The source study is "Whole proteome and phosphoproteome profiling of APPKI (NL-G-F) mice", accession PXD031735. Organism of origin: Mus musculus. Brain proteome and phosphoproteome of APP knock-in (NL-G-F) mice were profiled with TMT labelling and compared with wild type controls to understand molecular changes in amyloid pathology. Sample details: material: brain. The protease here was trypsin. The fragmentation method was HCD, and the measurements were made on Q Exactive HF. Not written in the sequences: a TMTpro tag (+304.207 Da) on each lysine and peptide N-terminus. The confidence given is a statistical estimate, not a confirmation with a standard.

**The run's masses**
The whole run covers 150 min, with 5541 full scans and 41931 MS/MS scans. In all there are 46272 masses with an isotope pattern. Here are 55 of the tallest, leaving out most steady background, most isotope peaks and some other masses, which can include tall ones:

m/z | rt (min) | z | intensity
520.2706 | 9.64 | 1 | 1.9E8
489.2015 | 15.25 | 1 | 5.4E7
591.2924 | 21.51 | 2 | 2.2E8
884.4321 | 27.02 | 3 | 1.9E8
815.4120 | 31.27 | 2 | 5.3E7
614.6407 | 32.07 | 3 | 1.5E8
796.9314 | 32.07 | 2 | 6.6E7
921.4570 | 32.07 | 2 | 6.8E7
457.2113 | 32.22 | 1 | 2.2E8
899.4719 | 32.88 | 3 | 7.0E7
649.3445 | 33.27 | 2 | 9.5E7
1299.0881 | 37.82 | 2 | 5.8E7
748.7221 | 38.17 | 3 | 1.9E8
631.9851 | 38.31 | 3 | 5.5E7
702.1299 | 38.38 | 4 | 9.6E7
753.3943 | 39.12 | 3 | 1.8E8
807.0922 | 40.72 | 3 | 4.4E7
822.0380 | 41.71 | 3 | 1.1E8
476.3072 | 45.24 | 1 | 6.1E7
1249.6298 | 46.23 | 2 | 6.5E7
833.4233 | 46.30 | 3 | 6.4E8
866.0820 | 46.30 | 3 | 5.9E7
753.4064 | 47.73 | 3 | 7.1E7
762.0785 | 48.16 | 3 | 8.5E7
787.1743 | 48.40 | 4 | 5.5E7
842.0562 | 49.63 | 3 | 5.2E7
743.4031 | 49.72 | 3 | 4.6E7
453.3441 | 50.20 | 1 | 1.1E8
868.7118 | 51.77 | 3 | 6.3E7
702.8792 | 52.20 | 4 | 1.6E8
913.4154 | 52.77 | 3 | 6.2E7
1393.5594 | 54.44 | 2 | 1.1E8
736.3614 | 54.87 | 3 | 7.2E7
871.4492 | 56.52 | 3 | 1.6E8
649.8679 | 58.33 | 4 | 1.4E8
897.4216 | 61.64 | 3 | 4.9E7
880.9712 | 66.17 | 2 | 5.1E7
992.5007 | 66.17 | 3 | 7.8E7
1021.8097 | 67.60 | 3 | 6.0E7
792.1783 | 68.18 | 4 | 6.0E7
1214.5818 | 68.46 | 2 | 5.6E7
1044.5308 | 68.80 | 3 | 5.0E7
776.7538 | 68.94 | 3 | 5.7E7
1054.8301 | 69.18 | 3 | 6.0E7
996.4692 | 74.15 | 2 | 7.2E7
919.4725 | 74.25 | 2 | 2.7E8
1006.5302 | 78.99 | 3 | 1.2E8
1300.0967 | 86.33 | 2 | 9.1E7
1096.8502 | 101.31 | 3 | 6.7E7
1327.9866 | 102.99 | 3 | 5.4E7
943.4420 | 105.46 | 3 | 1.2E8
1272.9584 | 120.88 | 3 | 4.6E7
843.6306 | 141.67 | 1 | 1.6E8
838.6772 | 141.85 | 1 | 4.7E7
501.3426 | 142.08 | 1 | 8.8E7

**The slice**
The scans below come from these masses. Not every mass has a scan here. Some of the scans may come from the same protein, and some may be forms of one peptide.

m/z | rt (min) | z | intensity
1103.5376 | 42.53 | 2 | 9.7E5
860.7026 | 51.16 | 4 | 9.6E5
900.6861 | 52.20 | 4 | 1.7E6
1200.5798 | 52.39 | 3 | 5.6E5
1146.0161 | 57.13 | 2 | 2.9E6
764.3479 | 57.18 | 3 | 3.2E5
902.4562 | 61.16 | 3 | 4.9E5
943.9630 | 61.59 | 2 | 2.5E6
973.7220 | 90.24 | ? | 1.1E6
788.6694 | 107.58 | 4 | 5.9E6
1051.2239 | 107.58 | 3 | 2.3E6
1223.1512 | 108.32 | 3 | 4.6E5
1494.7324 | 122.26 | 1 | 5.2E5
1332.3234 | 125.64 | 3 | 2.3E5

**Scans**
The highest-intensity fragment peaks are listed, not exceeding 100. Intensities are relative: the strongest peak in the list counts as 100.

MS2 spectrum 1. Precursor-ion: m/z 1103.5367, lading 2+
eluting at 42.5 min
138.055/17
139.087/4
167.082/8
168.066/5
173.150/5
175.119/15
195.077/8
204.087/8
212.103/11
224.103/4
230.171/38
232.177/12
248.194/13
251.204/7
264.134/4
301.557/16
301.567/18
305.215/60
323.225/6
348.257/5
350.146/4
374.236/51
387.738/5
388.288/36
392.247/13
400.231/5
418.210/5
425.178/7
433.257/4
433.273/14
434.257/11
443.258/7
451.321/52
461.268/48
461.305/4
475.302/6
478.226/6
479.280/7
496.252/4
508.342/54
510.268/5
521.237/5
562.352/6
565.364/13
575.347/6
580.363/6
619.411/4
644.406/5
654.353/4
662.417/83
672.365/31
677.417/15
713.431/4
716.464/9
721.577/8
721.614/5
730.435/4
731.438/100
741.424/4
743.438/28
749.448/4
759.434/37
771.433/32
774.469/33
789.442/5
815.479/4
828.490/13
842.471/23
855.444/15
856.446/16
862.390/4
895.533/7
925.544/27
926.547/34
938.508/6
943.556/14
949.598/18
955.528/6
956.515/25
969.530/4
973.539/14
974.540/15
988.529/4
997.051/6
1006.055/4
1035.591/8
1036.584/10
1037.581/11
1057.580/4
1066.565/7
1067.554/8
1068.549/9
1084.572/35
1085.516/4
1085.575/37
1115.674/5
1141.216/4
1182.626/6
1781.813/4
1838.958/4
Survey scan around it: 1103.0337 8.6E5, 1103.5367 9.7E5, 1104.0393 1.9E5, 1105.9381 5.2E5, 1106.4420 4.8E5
Ions assigned: 451.321 [y1 +K], 508.342 [y2 +G], 565.364 [y3 +G], 662.417 [y4 +P], 392.247 [b1 +S], 644.406 [y4-H2O], 731.438 [y5-H3PO4], 828.490 [y6-H3PO4], 925.544 [y7-H3PO4], 461.268 [b2-H3PO4], 672.365 [b4-H3PO4], 771.433 [b5-H3PO4], 842.471 [b6-H3PO4], 956.515 [b7-H3PO4], 1084.572 [b8-H3PO4], 212.103 [PGG internal], 496.252 [PNVAN internal], 305.215 [tag ion], 926.547 [y7-H3PO4 13C], 1085.575 [b8-H3PO4 13C]
Proposed sequence: SS(ph)PNVANQPPS(ph)PGGK isolated at M+1
Estimated probability: 0.80

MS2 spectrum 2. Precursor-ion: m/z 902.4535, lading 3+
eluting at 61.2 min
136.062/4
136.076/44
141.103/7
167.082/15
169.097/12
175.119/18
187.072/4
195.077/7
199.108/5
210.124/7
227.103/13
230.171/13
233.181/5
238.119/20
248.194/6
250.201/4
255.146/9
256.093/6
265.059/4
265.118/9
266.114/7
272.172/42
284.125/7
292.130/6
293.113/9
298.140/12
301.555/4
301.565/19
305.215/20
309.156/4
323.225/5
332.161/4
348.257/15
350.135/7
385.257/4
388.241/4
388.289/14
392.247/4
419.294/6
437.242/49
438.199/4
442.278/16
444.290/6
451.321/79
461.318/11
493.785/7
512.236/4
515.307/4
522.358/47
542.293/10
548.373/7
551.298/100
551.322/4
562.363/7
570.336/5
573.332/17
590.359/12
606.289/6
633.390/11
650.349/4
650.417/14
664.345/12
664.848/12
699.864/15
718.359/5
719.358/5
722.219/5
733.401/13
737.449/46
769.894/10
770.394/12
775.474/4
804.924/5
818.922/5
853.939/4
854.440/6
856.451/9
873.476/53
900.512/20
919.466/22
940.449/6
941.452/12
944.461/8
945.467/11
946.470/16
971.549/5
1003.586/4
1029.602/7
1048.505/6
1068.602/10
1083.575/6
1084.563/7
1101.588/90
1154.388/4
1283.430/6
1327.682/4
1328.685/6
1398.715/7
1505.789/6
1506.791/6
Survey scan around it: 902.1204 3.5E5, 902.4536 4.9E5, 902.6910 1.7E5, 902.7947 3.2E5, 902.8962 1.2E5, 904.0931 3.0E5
Ions assigned: 451.321 [y1 +K], 522.358 [y2 +A], 650.417 [y3 +Q], 737.449 [y4 +S], 900.512 [y5 +Y], 971.549 [y6 +A], 1068.602 [y7 +P], 461.318 [b1 +R], 590.359 [b2 +E], 873.476 [b5 +PAD], 437.242 [b5++], 493.785 [b6++ +L], 1101.588 [b7 +D], 551.298 [b7++], 1327.682 [b9 +PE], 664.345 [b9++], 1398.715 [b10 +A], 699.864 [b10++], 633.390 [y3-NH3], 1505.789 [y12-H3PO4], 573.332 [b2-NH3], 856.451 [b5-NH3], 1083.575 [b7-H2O], 1084.563 [b7-NH3], 542.293 [b7-H2O++], 769.894 [b12-H3PO4++], 853.939 [b14-H3PO4++], 562.363 [a2], 141.103 [PA-CO internal], 169.097 [PA internal], 187.072 [AD internal], 199.108 [EP-CO internal], 227.103 [EP internal], 265.059 [S(ph)P internal], 284.125 [PAD internal], 298.140 [EPA internal], 332.161 [PAY internal], 512.236 [PADLD internal], 136.076 [immonium Y], 305.215 [tag ion], 664.848 [b9++ 13C], 770.394 [b12-H3PO4++ 13C], 854.440 [b14-H3PO4++ 13C], 1328.685 [b9 13C], 1506.791 [y12-H3PO4 13C]
Proposed sequence: REPADLDPEAAS(ph)PAYSQAK isolated at M+1
Estimated probability: 0.99

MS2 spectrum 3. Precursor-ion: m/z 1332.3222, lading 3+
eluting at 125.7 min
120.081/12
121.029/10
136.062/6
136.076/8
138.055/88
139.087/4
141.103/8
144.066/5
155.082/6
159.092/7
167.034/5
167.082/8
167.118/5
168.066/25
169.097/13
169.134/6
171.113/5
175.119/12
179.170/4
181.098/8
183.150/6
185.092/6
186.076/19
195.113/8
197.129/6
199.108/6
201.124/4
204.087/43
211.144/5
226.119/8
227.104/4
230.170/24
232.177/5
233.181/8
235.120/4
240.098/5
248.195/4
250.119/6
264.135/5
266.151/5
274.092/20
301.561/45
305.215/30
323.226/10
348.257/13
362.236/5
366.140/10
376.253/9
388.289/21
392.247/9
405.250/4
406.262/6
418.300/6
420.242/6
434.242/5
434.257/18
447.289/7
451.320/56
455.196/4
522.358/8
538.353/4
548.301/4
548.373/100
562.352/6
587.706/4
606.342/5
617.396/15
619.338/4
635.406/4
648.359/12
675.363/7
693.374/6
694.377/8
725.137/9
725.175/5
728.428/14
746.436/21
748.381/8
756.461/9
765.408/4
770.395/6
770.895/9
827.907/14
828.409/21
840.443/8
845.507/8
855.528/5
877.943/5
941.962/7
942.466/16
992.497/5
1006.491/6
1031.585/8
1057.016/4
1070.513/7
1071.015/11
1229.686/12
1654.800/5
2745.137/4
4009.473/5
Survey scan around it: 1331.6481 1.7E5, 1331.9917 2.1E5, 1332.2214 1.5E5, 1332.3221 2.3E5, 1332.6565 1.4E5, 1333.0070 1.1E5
Ions assigned: 451.320 [y1 +K], 548.373 [y2 +P], 434.257 [b1 +E], 548.301 [b2 +N], 619.338 [b3 +A], 748.381 [b4 +E], 648.359 [b6++ +KD], 770.395 [b8++ +ED], 1654.800 [b9 +D], 827.907 [b9++], 941.962 [b11++ +VE], 1070.513 [b13++ +QE], 617.396 [y3-H3PO4], 746.436 [y4-H3PO4], 845.507 [y5-H3PO4], 1031.585 [y6-H3PO4], 1229.686 [y8-H3PO4], 406.262 [a1], 159.092 [immonium W], 305.215 [tag ion], 770.895 [b8++ 13C], 828.409 [b9++ 13C], 942.466 [b11++ 13C], 1071.015 [b13++ 13C]
Proposed sequence: ENAEKDEDDVEQELANLDPTWVES(ph)PK isolated at M+2
Estimated probability: 0.99

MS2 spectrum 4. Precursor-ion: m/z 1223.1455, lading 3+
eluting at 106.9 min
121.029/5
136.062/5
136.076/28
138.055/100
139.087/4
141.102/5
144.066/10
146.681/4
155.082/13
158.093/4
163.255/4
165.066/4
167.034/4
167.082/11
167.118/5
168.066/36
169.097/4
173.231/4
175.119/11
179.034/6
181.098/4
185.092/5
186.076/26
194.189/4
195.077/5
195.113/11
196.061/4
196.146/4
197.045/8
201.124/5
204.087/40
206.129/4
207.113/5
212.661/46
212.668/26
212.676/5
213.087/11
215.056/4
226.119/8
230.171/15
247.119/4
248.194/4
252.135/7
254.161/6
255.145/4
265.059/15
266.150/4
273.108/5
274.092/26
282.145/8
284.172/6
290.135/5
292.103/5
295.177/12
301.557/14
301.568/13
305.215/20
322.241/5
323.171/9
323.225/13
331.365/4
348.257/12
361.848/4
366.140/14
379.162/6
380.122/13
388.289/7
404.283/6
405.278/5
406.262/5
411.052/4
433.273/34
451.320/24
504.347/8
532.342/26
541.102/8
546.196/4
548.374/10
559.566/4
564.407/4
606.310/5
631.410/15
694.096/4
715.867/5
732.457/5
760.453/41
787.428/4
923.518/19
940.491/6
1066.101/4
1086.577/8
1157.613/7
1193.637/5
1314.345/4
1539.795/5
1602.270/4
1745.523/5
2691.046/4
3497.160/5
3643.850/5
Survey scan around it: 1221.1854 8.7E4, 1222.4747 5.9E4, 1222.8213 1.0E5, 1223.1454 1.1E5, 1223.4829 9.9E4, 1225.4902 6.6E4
Ions assigned: -
Proposed sequence: not identified

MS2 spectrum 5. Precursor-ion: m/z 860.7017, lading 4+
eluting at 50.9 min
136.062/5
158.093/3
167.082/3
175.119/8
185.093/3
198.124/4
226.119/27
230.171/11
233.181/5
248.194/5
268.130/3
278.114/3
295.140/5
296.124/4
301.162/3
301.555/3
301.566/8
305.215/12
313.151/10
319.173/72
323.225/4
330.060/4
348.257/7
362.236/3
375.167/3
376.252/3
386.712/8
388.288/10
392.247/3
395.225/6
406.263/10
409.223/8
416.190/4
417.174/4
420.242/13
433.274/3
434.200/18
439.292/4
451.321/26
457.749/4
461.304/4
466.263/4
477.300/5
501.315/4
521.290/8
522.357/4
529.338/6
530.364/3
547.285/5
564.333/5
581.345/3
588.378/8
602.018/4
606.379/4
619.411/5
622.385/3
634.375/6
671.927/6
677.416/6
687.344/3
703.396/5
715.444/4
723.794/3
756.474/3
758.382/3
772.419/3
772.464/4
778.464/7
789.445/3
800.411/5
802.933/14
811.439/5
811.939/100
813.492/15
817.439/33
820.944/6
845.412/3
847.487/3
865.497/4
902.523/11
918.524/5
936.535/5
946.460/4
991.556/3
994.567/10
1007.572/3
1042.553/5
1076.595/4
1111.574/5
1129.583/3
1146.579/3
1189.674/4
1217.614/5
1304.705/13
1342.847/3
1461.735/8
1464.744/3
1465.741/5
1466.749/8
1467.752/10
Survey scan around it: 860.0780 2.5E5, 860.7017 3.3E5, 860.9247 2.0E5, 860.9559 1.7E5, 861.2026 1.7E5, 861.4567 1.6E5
Ions assigned: 451.321 [y1 +K], 588.378 [y2 +H], 813.492 [y4 +PQ], 1342.847 [y6 +PK], 671.927 [y6++], 715.444 [y7++ +S], 477.300 [y7+++], 772.464 [y8++ +N], 902.523 [y10++ +PY], 602.018 [y10+++], 994.567 [y12++ +PS], 420.242 [b1 +D], 521.290 [b2 +T], 634.375 [b3 +L], 703.396 [b4-H3PO4], 817.439 [b5-H3PO4], 1042.553 [b7-H3PO4], 1129.583 [b8-H3PO4], 392.247 [a1], 606.379 [a3], 295.140 [PQS-H2O internal], 313.151 [PQS internal], 375.167 [PYN internal], 991.556 [PYNSPK internal], 305.215 [tag ion]
Proposed sequence: DTLS(ph)NPQSPQPSPYNSPKPQHK
Estimated probability: 0.99

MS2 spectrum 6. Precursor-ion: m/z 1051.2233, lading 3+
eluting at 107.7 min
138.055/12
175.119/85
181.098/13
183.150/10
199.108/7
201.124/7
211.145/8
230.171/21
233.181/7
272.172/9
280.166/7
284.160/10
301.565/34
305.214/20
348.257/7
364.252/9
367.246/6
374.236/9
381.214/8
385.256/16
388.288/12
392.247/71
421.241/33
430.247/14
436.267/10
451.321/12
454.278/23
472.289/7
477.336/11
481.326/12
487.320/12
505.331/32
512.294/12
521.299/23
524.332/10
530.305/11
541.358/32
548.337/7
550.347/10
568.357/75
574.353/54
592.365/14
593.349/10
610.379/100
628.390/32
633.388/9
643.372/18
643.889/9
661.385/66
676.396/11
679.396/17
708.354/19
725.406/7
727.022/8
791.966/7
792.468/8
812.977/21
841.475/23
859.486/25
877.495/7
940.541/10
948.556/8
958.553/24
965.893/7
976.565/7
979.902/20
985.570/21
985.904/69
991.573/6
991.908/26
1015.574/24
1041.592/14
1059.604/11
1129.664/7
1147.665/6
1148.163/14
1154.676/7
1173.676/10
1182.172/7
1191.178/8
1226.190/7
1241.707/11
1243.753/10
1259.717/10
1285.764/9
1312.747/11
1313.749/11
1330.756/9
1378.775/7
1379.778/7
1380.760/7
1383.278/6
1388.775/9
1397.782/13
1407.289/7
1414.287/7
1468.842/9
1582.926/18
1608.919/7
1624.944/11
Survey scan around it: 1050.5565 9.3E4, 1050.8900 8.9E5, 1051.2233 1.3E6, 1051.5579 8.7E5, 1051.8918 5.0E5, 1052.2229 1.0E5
Ions assigned: 175.119 [y1 +R], 541.358 [y4 +PIR], 708.354 [y5 +S(ph)], 392.247 [b1 +S], 505.331 [b2 +L], 592.365 [b3 +S], 679.396 [b4 +S], 877.495 [b6 +PT], 976.565 [b7 +V], 524.332 [y4-NH3], 610.379 [y5-H3PO4], 725.406 [y6-H3PO4], 1285.764 [y9-H3PO4], 1624.944 [y12-H3PO4], 812.977 [y12-H3PO4++], 948.556 [y15-H3PO4++], 487.320 [b2-H2O], 574.353 [b3-H2O], 661.385 [b4-H2O], 859.486 [b6-H2O], 958.553 [b7-H2O], 1059.604 [b8-H3PO4], 1259.717 [b10-H3PO4], 1330.756 [b11-H3PO4], 364.252 [a1], 477.336 [a2], 181.098 [PT-H2O internal], 183.150 [PL-CO internal], 199.108 [PT internal], 201.124 [LS internal], 211.145 [PL internal], 367.246 [PIR internal], 548.337 [KD internal], 676.396 [GAKD internal], 305.214 [tag ion]
Proposed sequence: SLSSPTVT(ph)LSAPLEGAKDS(ph)PIRR isolated at M+1
Estimated probability: 0.90
Lower-ranked matches: SLSSPTVTLS(ph)APLEGAKDS(ph)PIRR isolated at M+1, 0.05

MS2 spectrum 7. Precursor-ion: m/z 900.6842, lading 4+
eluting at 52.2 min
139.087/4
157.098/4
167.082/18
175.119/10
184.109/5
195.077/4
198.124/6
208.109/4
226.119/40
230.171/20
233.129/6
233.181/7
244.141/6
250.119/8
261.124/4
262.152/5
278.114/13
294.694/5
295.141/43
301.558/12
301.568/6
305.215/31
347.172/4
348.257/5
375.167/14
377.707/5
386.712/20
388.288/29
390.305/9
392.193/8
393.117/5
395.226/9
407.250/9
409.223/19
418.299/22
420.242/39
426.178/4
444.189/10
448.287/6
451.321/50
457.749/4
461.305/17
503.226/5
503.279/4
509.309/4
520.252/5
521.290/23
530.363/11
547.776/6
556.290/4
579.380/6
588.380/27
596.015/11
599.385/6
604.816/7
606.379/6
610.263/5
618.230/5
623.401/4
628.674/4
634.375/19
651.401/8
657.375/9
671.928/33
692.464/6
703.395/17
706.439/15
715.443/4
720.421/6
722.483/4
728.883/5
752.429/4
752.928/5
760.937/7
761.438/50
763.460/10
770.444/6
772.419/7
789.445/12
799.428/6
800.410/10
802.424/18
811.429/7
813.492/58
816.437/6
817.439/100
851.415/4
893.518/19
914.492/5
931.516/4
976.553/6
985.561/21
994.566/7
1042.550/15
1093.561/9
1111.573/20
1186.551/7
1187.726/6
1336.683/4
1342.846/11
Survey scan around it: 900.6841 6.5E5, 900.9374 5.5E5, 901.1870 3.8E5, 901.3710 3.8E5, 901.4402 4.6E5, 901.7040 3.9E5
Relative to scan 5, the neutral mass is about 159.93 Da heavier. Shared peaks include that scan's b1, b2, b3, y1, y2, y4, y6 and y6++.
Ions assigned: 451.321 [y1 +K], 588.380 [y2 +H], 294.694 [y2++], 813.492 [y4 +PQ], 407.250 [y4++], 623.401 [y5++ +K], 1342.846 [y6 +P], 671.928 [y6++], 448.287 [y6+++], 628.674 [y10+++], 420.242 [b1 +D], 521.290 [b2 +T], 634.375 [b3 +L], 706.439 [y7-H3PO4++], 763.460 [y8-H3PO4++], 893.518 [y10-H3PO4++], 985.561 [y12-H3PO4++], 503.279 [b2-H2O], 703.395 [b4-H3PO4], 817.439 [b5-H3PO4], 914.492 [b6-H3PO4], 1042.550 [b7-H3PO4], 606.379 [a3], 375.167 [PYN internal], 393.117 [PQS(ph) internal], 618.230 [PQS(ph)PQ internal], 305.215 [tag ion]
Proposed sequence: DTLS(ph)NPQS(ph)PQPSPYNS(ph)PKPQHK
Estimated probability: 0.90
Lower-ranked matches: DTLS(ph)NPQSPQPS(ph)PYNS(ph)PKPQHK, 0.10

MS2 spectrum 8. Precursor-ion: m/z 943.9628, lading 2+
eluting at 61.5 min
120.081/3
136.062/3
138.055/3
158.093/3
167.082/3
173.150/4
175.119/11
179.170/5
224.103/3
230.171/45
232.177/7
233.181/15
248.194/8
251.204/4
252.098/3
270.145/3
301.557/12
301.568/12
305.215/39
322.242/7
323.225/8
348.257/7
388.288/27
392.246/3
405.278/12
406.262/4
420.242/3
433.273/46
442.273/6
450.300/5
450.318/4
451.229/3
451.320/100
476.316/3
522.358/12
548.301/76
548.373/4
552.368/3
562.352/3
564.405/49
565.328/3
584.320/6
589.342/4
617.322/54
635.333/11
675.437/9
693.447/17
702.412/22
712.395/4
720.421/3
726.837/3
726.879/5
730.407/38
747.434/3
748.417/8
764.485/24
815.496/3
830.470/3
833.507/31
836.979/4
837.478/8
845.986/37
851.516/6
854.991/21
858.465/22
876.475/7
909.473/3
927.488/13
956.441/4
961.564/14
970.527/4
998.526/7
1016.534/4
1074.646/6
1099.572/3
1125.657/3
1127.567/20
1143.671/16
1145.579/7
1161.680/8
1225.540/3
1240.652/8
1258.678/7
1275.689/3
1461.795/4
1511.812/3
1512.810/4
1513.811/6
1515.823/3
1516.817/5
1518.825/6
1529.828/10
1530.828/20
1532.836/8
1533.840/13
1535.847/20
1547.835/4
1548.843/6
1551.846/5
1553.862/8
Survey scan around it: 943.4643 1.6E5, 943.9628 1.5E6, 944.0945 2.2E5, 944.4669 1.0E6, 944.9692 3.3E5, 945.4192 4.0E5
Ions assigned: 451.320 [y1 +K], 564.405 [y2 +L], 693.447 [y3 +E], 764.485 [y4 +A], 433.273 [b1 +Q], 548.301 [b2 +D], 956.441 [b5 +S(ph)IQ], 675.437 [y3-H2O], 833.507 [y5-H3PO4], 961.564 [y6-H3PO4], 1074.646 [y7-H3PO4], 617.322 [b3-H3PO4], 730.407 [b4-H3PO4], 858.465 [b5-H3PO4], 1225.540 [b8-H3PO4], 405.278 [a1], 305.215 [tag ion]
Proposed sequence: QDS(ph)IQS(ph)AELK
Estimated probability: 0.99

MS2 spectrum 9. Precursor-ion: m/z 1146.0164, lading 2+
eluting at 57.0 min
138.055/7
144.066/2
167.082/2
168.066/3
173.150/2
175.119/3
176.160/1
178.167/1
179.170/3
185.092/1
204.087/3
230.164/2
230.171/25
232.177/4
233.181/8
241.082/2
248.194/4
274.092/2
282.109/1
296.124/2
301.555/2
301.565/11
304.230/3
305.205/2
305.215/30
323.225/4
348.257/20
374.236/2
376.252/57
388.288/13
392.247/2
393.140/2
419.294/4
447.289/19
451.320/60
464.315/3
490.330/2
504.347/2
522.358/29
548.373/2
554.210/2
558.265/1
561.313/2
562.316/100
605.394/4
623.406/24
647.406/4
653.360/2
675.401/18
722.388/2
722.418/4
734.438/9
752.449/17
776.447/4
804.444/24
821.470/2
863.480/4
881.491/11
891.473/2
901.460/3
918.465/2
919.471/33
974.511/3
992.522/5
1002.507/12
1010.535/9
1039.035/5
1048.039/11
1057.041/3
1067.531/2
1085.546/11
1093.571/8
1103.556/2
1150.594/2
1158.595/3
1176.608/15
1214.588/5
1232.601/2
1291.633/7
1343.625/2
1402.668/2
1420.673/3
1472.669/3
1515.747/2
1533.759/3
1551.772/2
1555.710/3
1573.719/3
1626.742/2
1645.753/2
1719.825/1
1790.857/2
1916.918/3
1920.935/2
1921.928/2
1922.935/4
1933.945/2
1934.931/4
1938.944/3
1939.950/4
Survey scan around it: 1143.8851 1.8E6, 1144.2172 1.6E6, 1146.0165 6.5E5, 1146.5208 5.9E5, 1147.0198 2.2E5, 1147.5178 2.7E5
Ions assigned: 451.320 [y1 +K], 522.358 [y2 +A], 623.406 [y3 +T], 752.449 [y4 +E], 881.491 [y5 +E], 1010.535 [y6 +E], 376.252 [b1 +A], 447.289 [b2 +A], 562.316 [b3 +D], 675.401 [b4 +L], 804.444 [b5 +E], 919.471 [b6 +D], 504.347 [y2-H2O], 605.394 [y3-H2O], 734.438 [y4-H2O], 863.480 [y5-H2O], 992.522 [y6-H2O], 1093.571 [y7-H3PO4], 901.460 [b6-H2O], 1002.507 [b7-H3PO4], 348.257 [a1], 419.294 [a2], 647.406 [a4], 776.447 [a5], 891.473 [a6], 305.215 [tag ion]
Proposed sequence: AADLEDT(ph)T(ph)EEETAK
Estimated probability: 0.99

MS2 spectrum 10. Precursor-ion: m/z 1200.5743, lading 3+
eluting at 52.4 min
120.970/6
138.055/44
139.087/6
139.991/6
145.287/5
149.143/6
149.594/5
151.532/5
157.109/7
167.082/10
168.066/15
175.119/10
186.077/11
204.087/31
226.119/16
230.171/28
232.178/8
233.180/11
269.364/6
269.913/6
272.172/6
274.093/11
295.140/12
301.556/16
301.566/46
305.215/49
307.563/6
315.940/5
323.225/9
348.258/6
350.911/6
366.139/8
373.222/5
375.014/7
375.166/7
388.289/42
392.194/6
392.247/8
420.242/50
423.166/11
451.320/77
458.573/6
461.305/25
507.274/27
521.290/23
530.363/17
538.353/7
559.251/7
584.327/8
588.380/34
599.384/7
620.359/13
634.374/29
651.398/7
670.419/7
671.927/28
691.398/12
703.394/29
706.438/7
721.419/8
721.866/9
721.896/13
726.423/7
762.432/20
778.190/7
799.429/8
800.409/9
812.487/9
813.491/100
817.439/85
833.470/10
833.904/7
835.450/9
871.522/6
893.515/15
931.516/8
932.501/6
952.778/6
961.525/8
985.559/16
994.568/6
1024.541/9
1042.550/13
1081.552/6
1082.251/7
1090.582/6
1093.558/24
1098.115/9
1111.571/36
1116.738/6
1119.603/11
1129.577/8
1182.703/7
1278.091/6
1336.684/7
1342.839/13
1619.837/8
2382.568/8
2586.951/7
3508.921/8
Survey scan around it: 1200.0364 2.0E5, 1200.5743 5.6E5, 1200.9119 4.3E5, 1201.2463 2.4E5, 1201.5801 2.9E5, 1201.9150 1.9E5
The same neutral mass as scan 7, in a different charge state and at about the same time. A modification may sit on another residue here, which would move the fragments between the two sites. Recurring here: that scan's b1, b2, b3, y1, y2, y4, y6 and y6++.
Ions assigned: 451.320 [y1 +K], 588.380 [y2 +H], 813.491 [y4 +PQ], 1342.839 [y6 +PK], 671.927 [y6++], 420.242 [b1 +D], 521.290 [b2 +T], 634.374 [b3 +L], 835.450 [b5 +SN], 932.501 [b6 +P], 706.438 [y7-H3PO4++], 893.515 [y10-H3PO4++], 703.394 [b4-H2O], 817.439 [b5-H2O], 1042.550 [b7-H2O], 1129.577 [b8-H3PO4], 392.247 [a1], 375.166 [PYN internal], 305.215 [tag ion]
Proposed sequence: DTLSNPQS(ph)PQPS(ph)PYNS(ph)PKPQHK
Estimated probability: 0.80
Lower-ranked matches: DTLS(ph)NPQS(ph)PQPSPYNS(ph)PKPQHK, 0.15

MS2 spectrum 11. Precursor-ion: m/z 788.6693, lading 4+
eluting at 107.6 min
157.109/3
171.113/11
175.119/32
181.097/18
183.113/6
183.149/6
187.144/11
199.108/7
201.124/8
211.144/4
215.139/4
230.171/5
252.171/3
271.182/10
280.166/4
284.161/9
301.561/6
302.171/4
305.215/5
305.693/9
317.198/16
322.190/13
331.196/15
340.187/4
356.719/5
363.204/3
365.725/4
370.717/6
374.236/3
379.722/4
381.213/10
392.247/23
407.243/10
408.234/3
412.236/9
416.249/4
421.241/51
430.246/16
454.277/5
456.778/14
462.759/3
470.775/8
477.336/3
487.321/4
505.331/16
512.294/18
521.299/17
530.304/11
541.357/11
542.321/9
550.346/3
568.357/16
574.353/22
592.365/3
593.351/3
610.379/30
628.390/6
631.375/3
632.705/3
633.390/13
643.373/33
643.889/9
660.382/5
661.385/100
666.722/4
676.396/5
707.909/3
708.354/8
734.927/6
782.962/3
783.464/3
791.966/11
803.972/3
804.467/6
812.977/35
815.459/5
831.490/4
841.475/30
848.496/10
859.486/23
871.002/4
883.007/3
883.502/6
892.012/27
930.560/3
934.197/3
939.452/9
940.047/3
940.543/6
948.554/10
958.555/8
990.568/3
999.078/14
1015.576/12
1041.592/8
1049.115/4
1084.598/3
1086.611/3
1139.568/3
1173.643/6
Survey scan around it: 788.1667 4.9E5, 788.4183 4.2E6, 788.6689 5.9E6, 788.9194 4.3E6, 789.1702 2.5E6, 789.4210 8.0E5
Ions assigned: 175.119 [y1 +R], 541.357 [y4 +PIR], 271.182 [y4++], 708.354 [y5 +S(ph)], 392.247 [b1 +S], 505.331 [b2 +L], 592.365 [b3 +S], 157.109 [y1-H2O], 610.379 [y5-H3PO4], 305.693 [y5-H3PO4++], 363.204 [y6-H3PO4++], 707.909 [y10-H3PO4++], 812.977 [y12-H3PO4++], 848.496 [y13-H3PO4++], 892.012 [y14-H3PO4++], 948.554 [y15-H3PO4++], 999.078 [y16-H3PO4++], 487.321 [b2-H2O], 574.353 [b3-H2O], 661.385 [b4-H3PO4], 859.486 [b6-H3PO4], 939.452 [b6-H2O], 958.555 [b7-H3PO4], 1139.568 [b8-H2O], 477.336 [a2], 171.113 [PT-CO internal], 181.097 [PT-H2O internal], 183.113 [LS-H2O internal], 183.149 [PL-CO internal], 187.144 [TL-CO internal], 199.108 [PT internal], 201.124 [LS internal], 211.144 [PL internal], 215.139 [TL internal], 284.161 [TVT-H2O internal], 302.171 [TVT internal], 340.187 [PLE internal], 676.396 [GAKD internal], 305.215 [tag ion]
Proposed sequence: SLSS(ph)PTVTLSAPLEGAKDS(ph)PIRR isolated at M+1
Estimated probability: 0.90
Lower-ranked matches: SLS(ph)SPTVTLSAPLEGAKDS(ph)PIRR isolated at M+1, 0.10

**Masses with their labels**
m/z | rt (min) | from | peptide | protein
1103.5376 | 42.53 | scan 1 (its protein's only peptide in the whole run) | SS(ph)PNVANQPPS(ph)PGGK isolated at M+1 (uncertain) | Afdn, if the peptide is right (rests on one peptide)
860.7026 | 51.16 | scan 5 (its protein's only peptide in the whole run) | DTLS(ph)NPQSPQPSPYNSPKPQHK | Nedd4l (rests on one peptide)
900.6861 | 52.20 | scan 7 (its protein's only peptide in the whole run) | DTLS(ph)NPQS(ph)PQPSPYNS(ph)PKPQHK (site uncertain) | Nedd4l (rests on one peptide)
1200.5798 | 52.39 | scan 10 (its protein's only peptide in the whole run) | DTLSNPQS(ph)PQPS(ph)PYNS(ph)PKPQHK (site uncertain) | Nedd4l (rests on one peptide)
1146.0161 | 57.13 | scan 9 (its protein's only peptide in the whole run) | AADLEDT(ph)T(ph)EEETAK | Srpk2 (rests on one peptide)
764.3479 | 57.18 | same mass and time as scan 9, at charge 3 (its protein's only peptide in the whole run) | AADLEDT(ph)T(ph)EEETAK | Srpk2 (rests on one peptide)
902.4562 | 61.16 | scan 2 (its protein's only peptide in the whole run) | REPADLDPEAAS(ph)PAYSQAK isolated at M+1 | Myo18a (rests on one peptide)
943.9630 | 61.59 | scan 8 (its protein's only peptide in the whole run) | QDS(ph)IQS(ph)AELK | Fgf13 (or a close relative) (rests on one peptide)
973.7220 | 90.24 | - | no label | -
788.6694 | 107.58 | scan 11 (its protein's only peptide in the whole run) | SLSS(ph)PTVTLSAPLEGAKDS(ph)PIRR isolated at M+1 (site uncertain) | Nedd4l (rests on one peptide)
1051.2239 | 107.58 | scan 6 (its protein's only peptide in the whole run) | SLSSPTVT(ph)LSAPLEGAKDS(ph)PIRR isolated at M+1 (site uncertain) | Nedd4l (rests on one peptide)
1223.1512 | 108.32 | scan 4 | no label | -
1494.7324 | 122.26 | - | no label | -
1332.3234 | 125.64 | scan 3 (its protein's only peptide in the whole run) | ENAEKDEDDVEQELANLDPTWVES(ph)PK isolated at M+2 | Srpk2 (rests on one peptide)

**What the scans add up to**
- Scans 3 and 9: 2 peptides of SRSF protein kinase 2 (Srpk2, O54781). These scans cover residues 325-338 and 355-380 of its 681 residues.
- Scans 5, 6, 7, 10 and 11: 2 peptides of E3 ubiquitin-protein ligase NEDD4-like (Nedd4l, Q8CFI0). These scans cover residues 475-497 and 501-522 of its 1004 residues.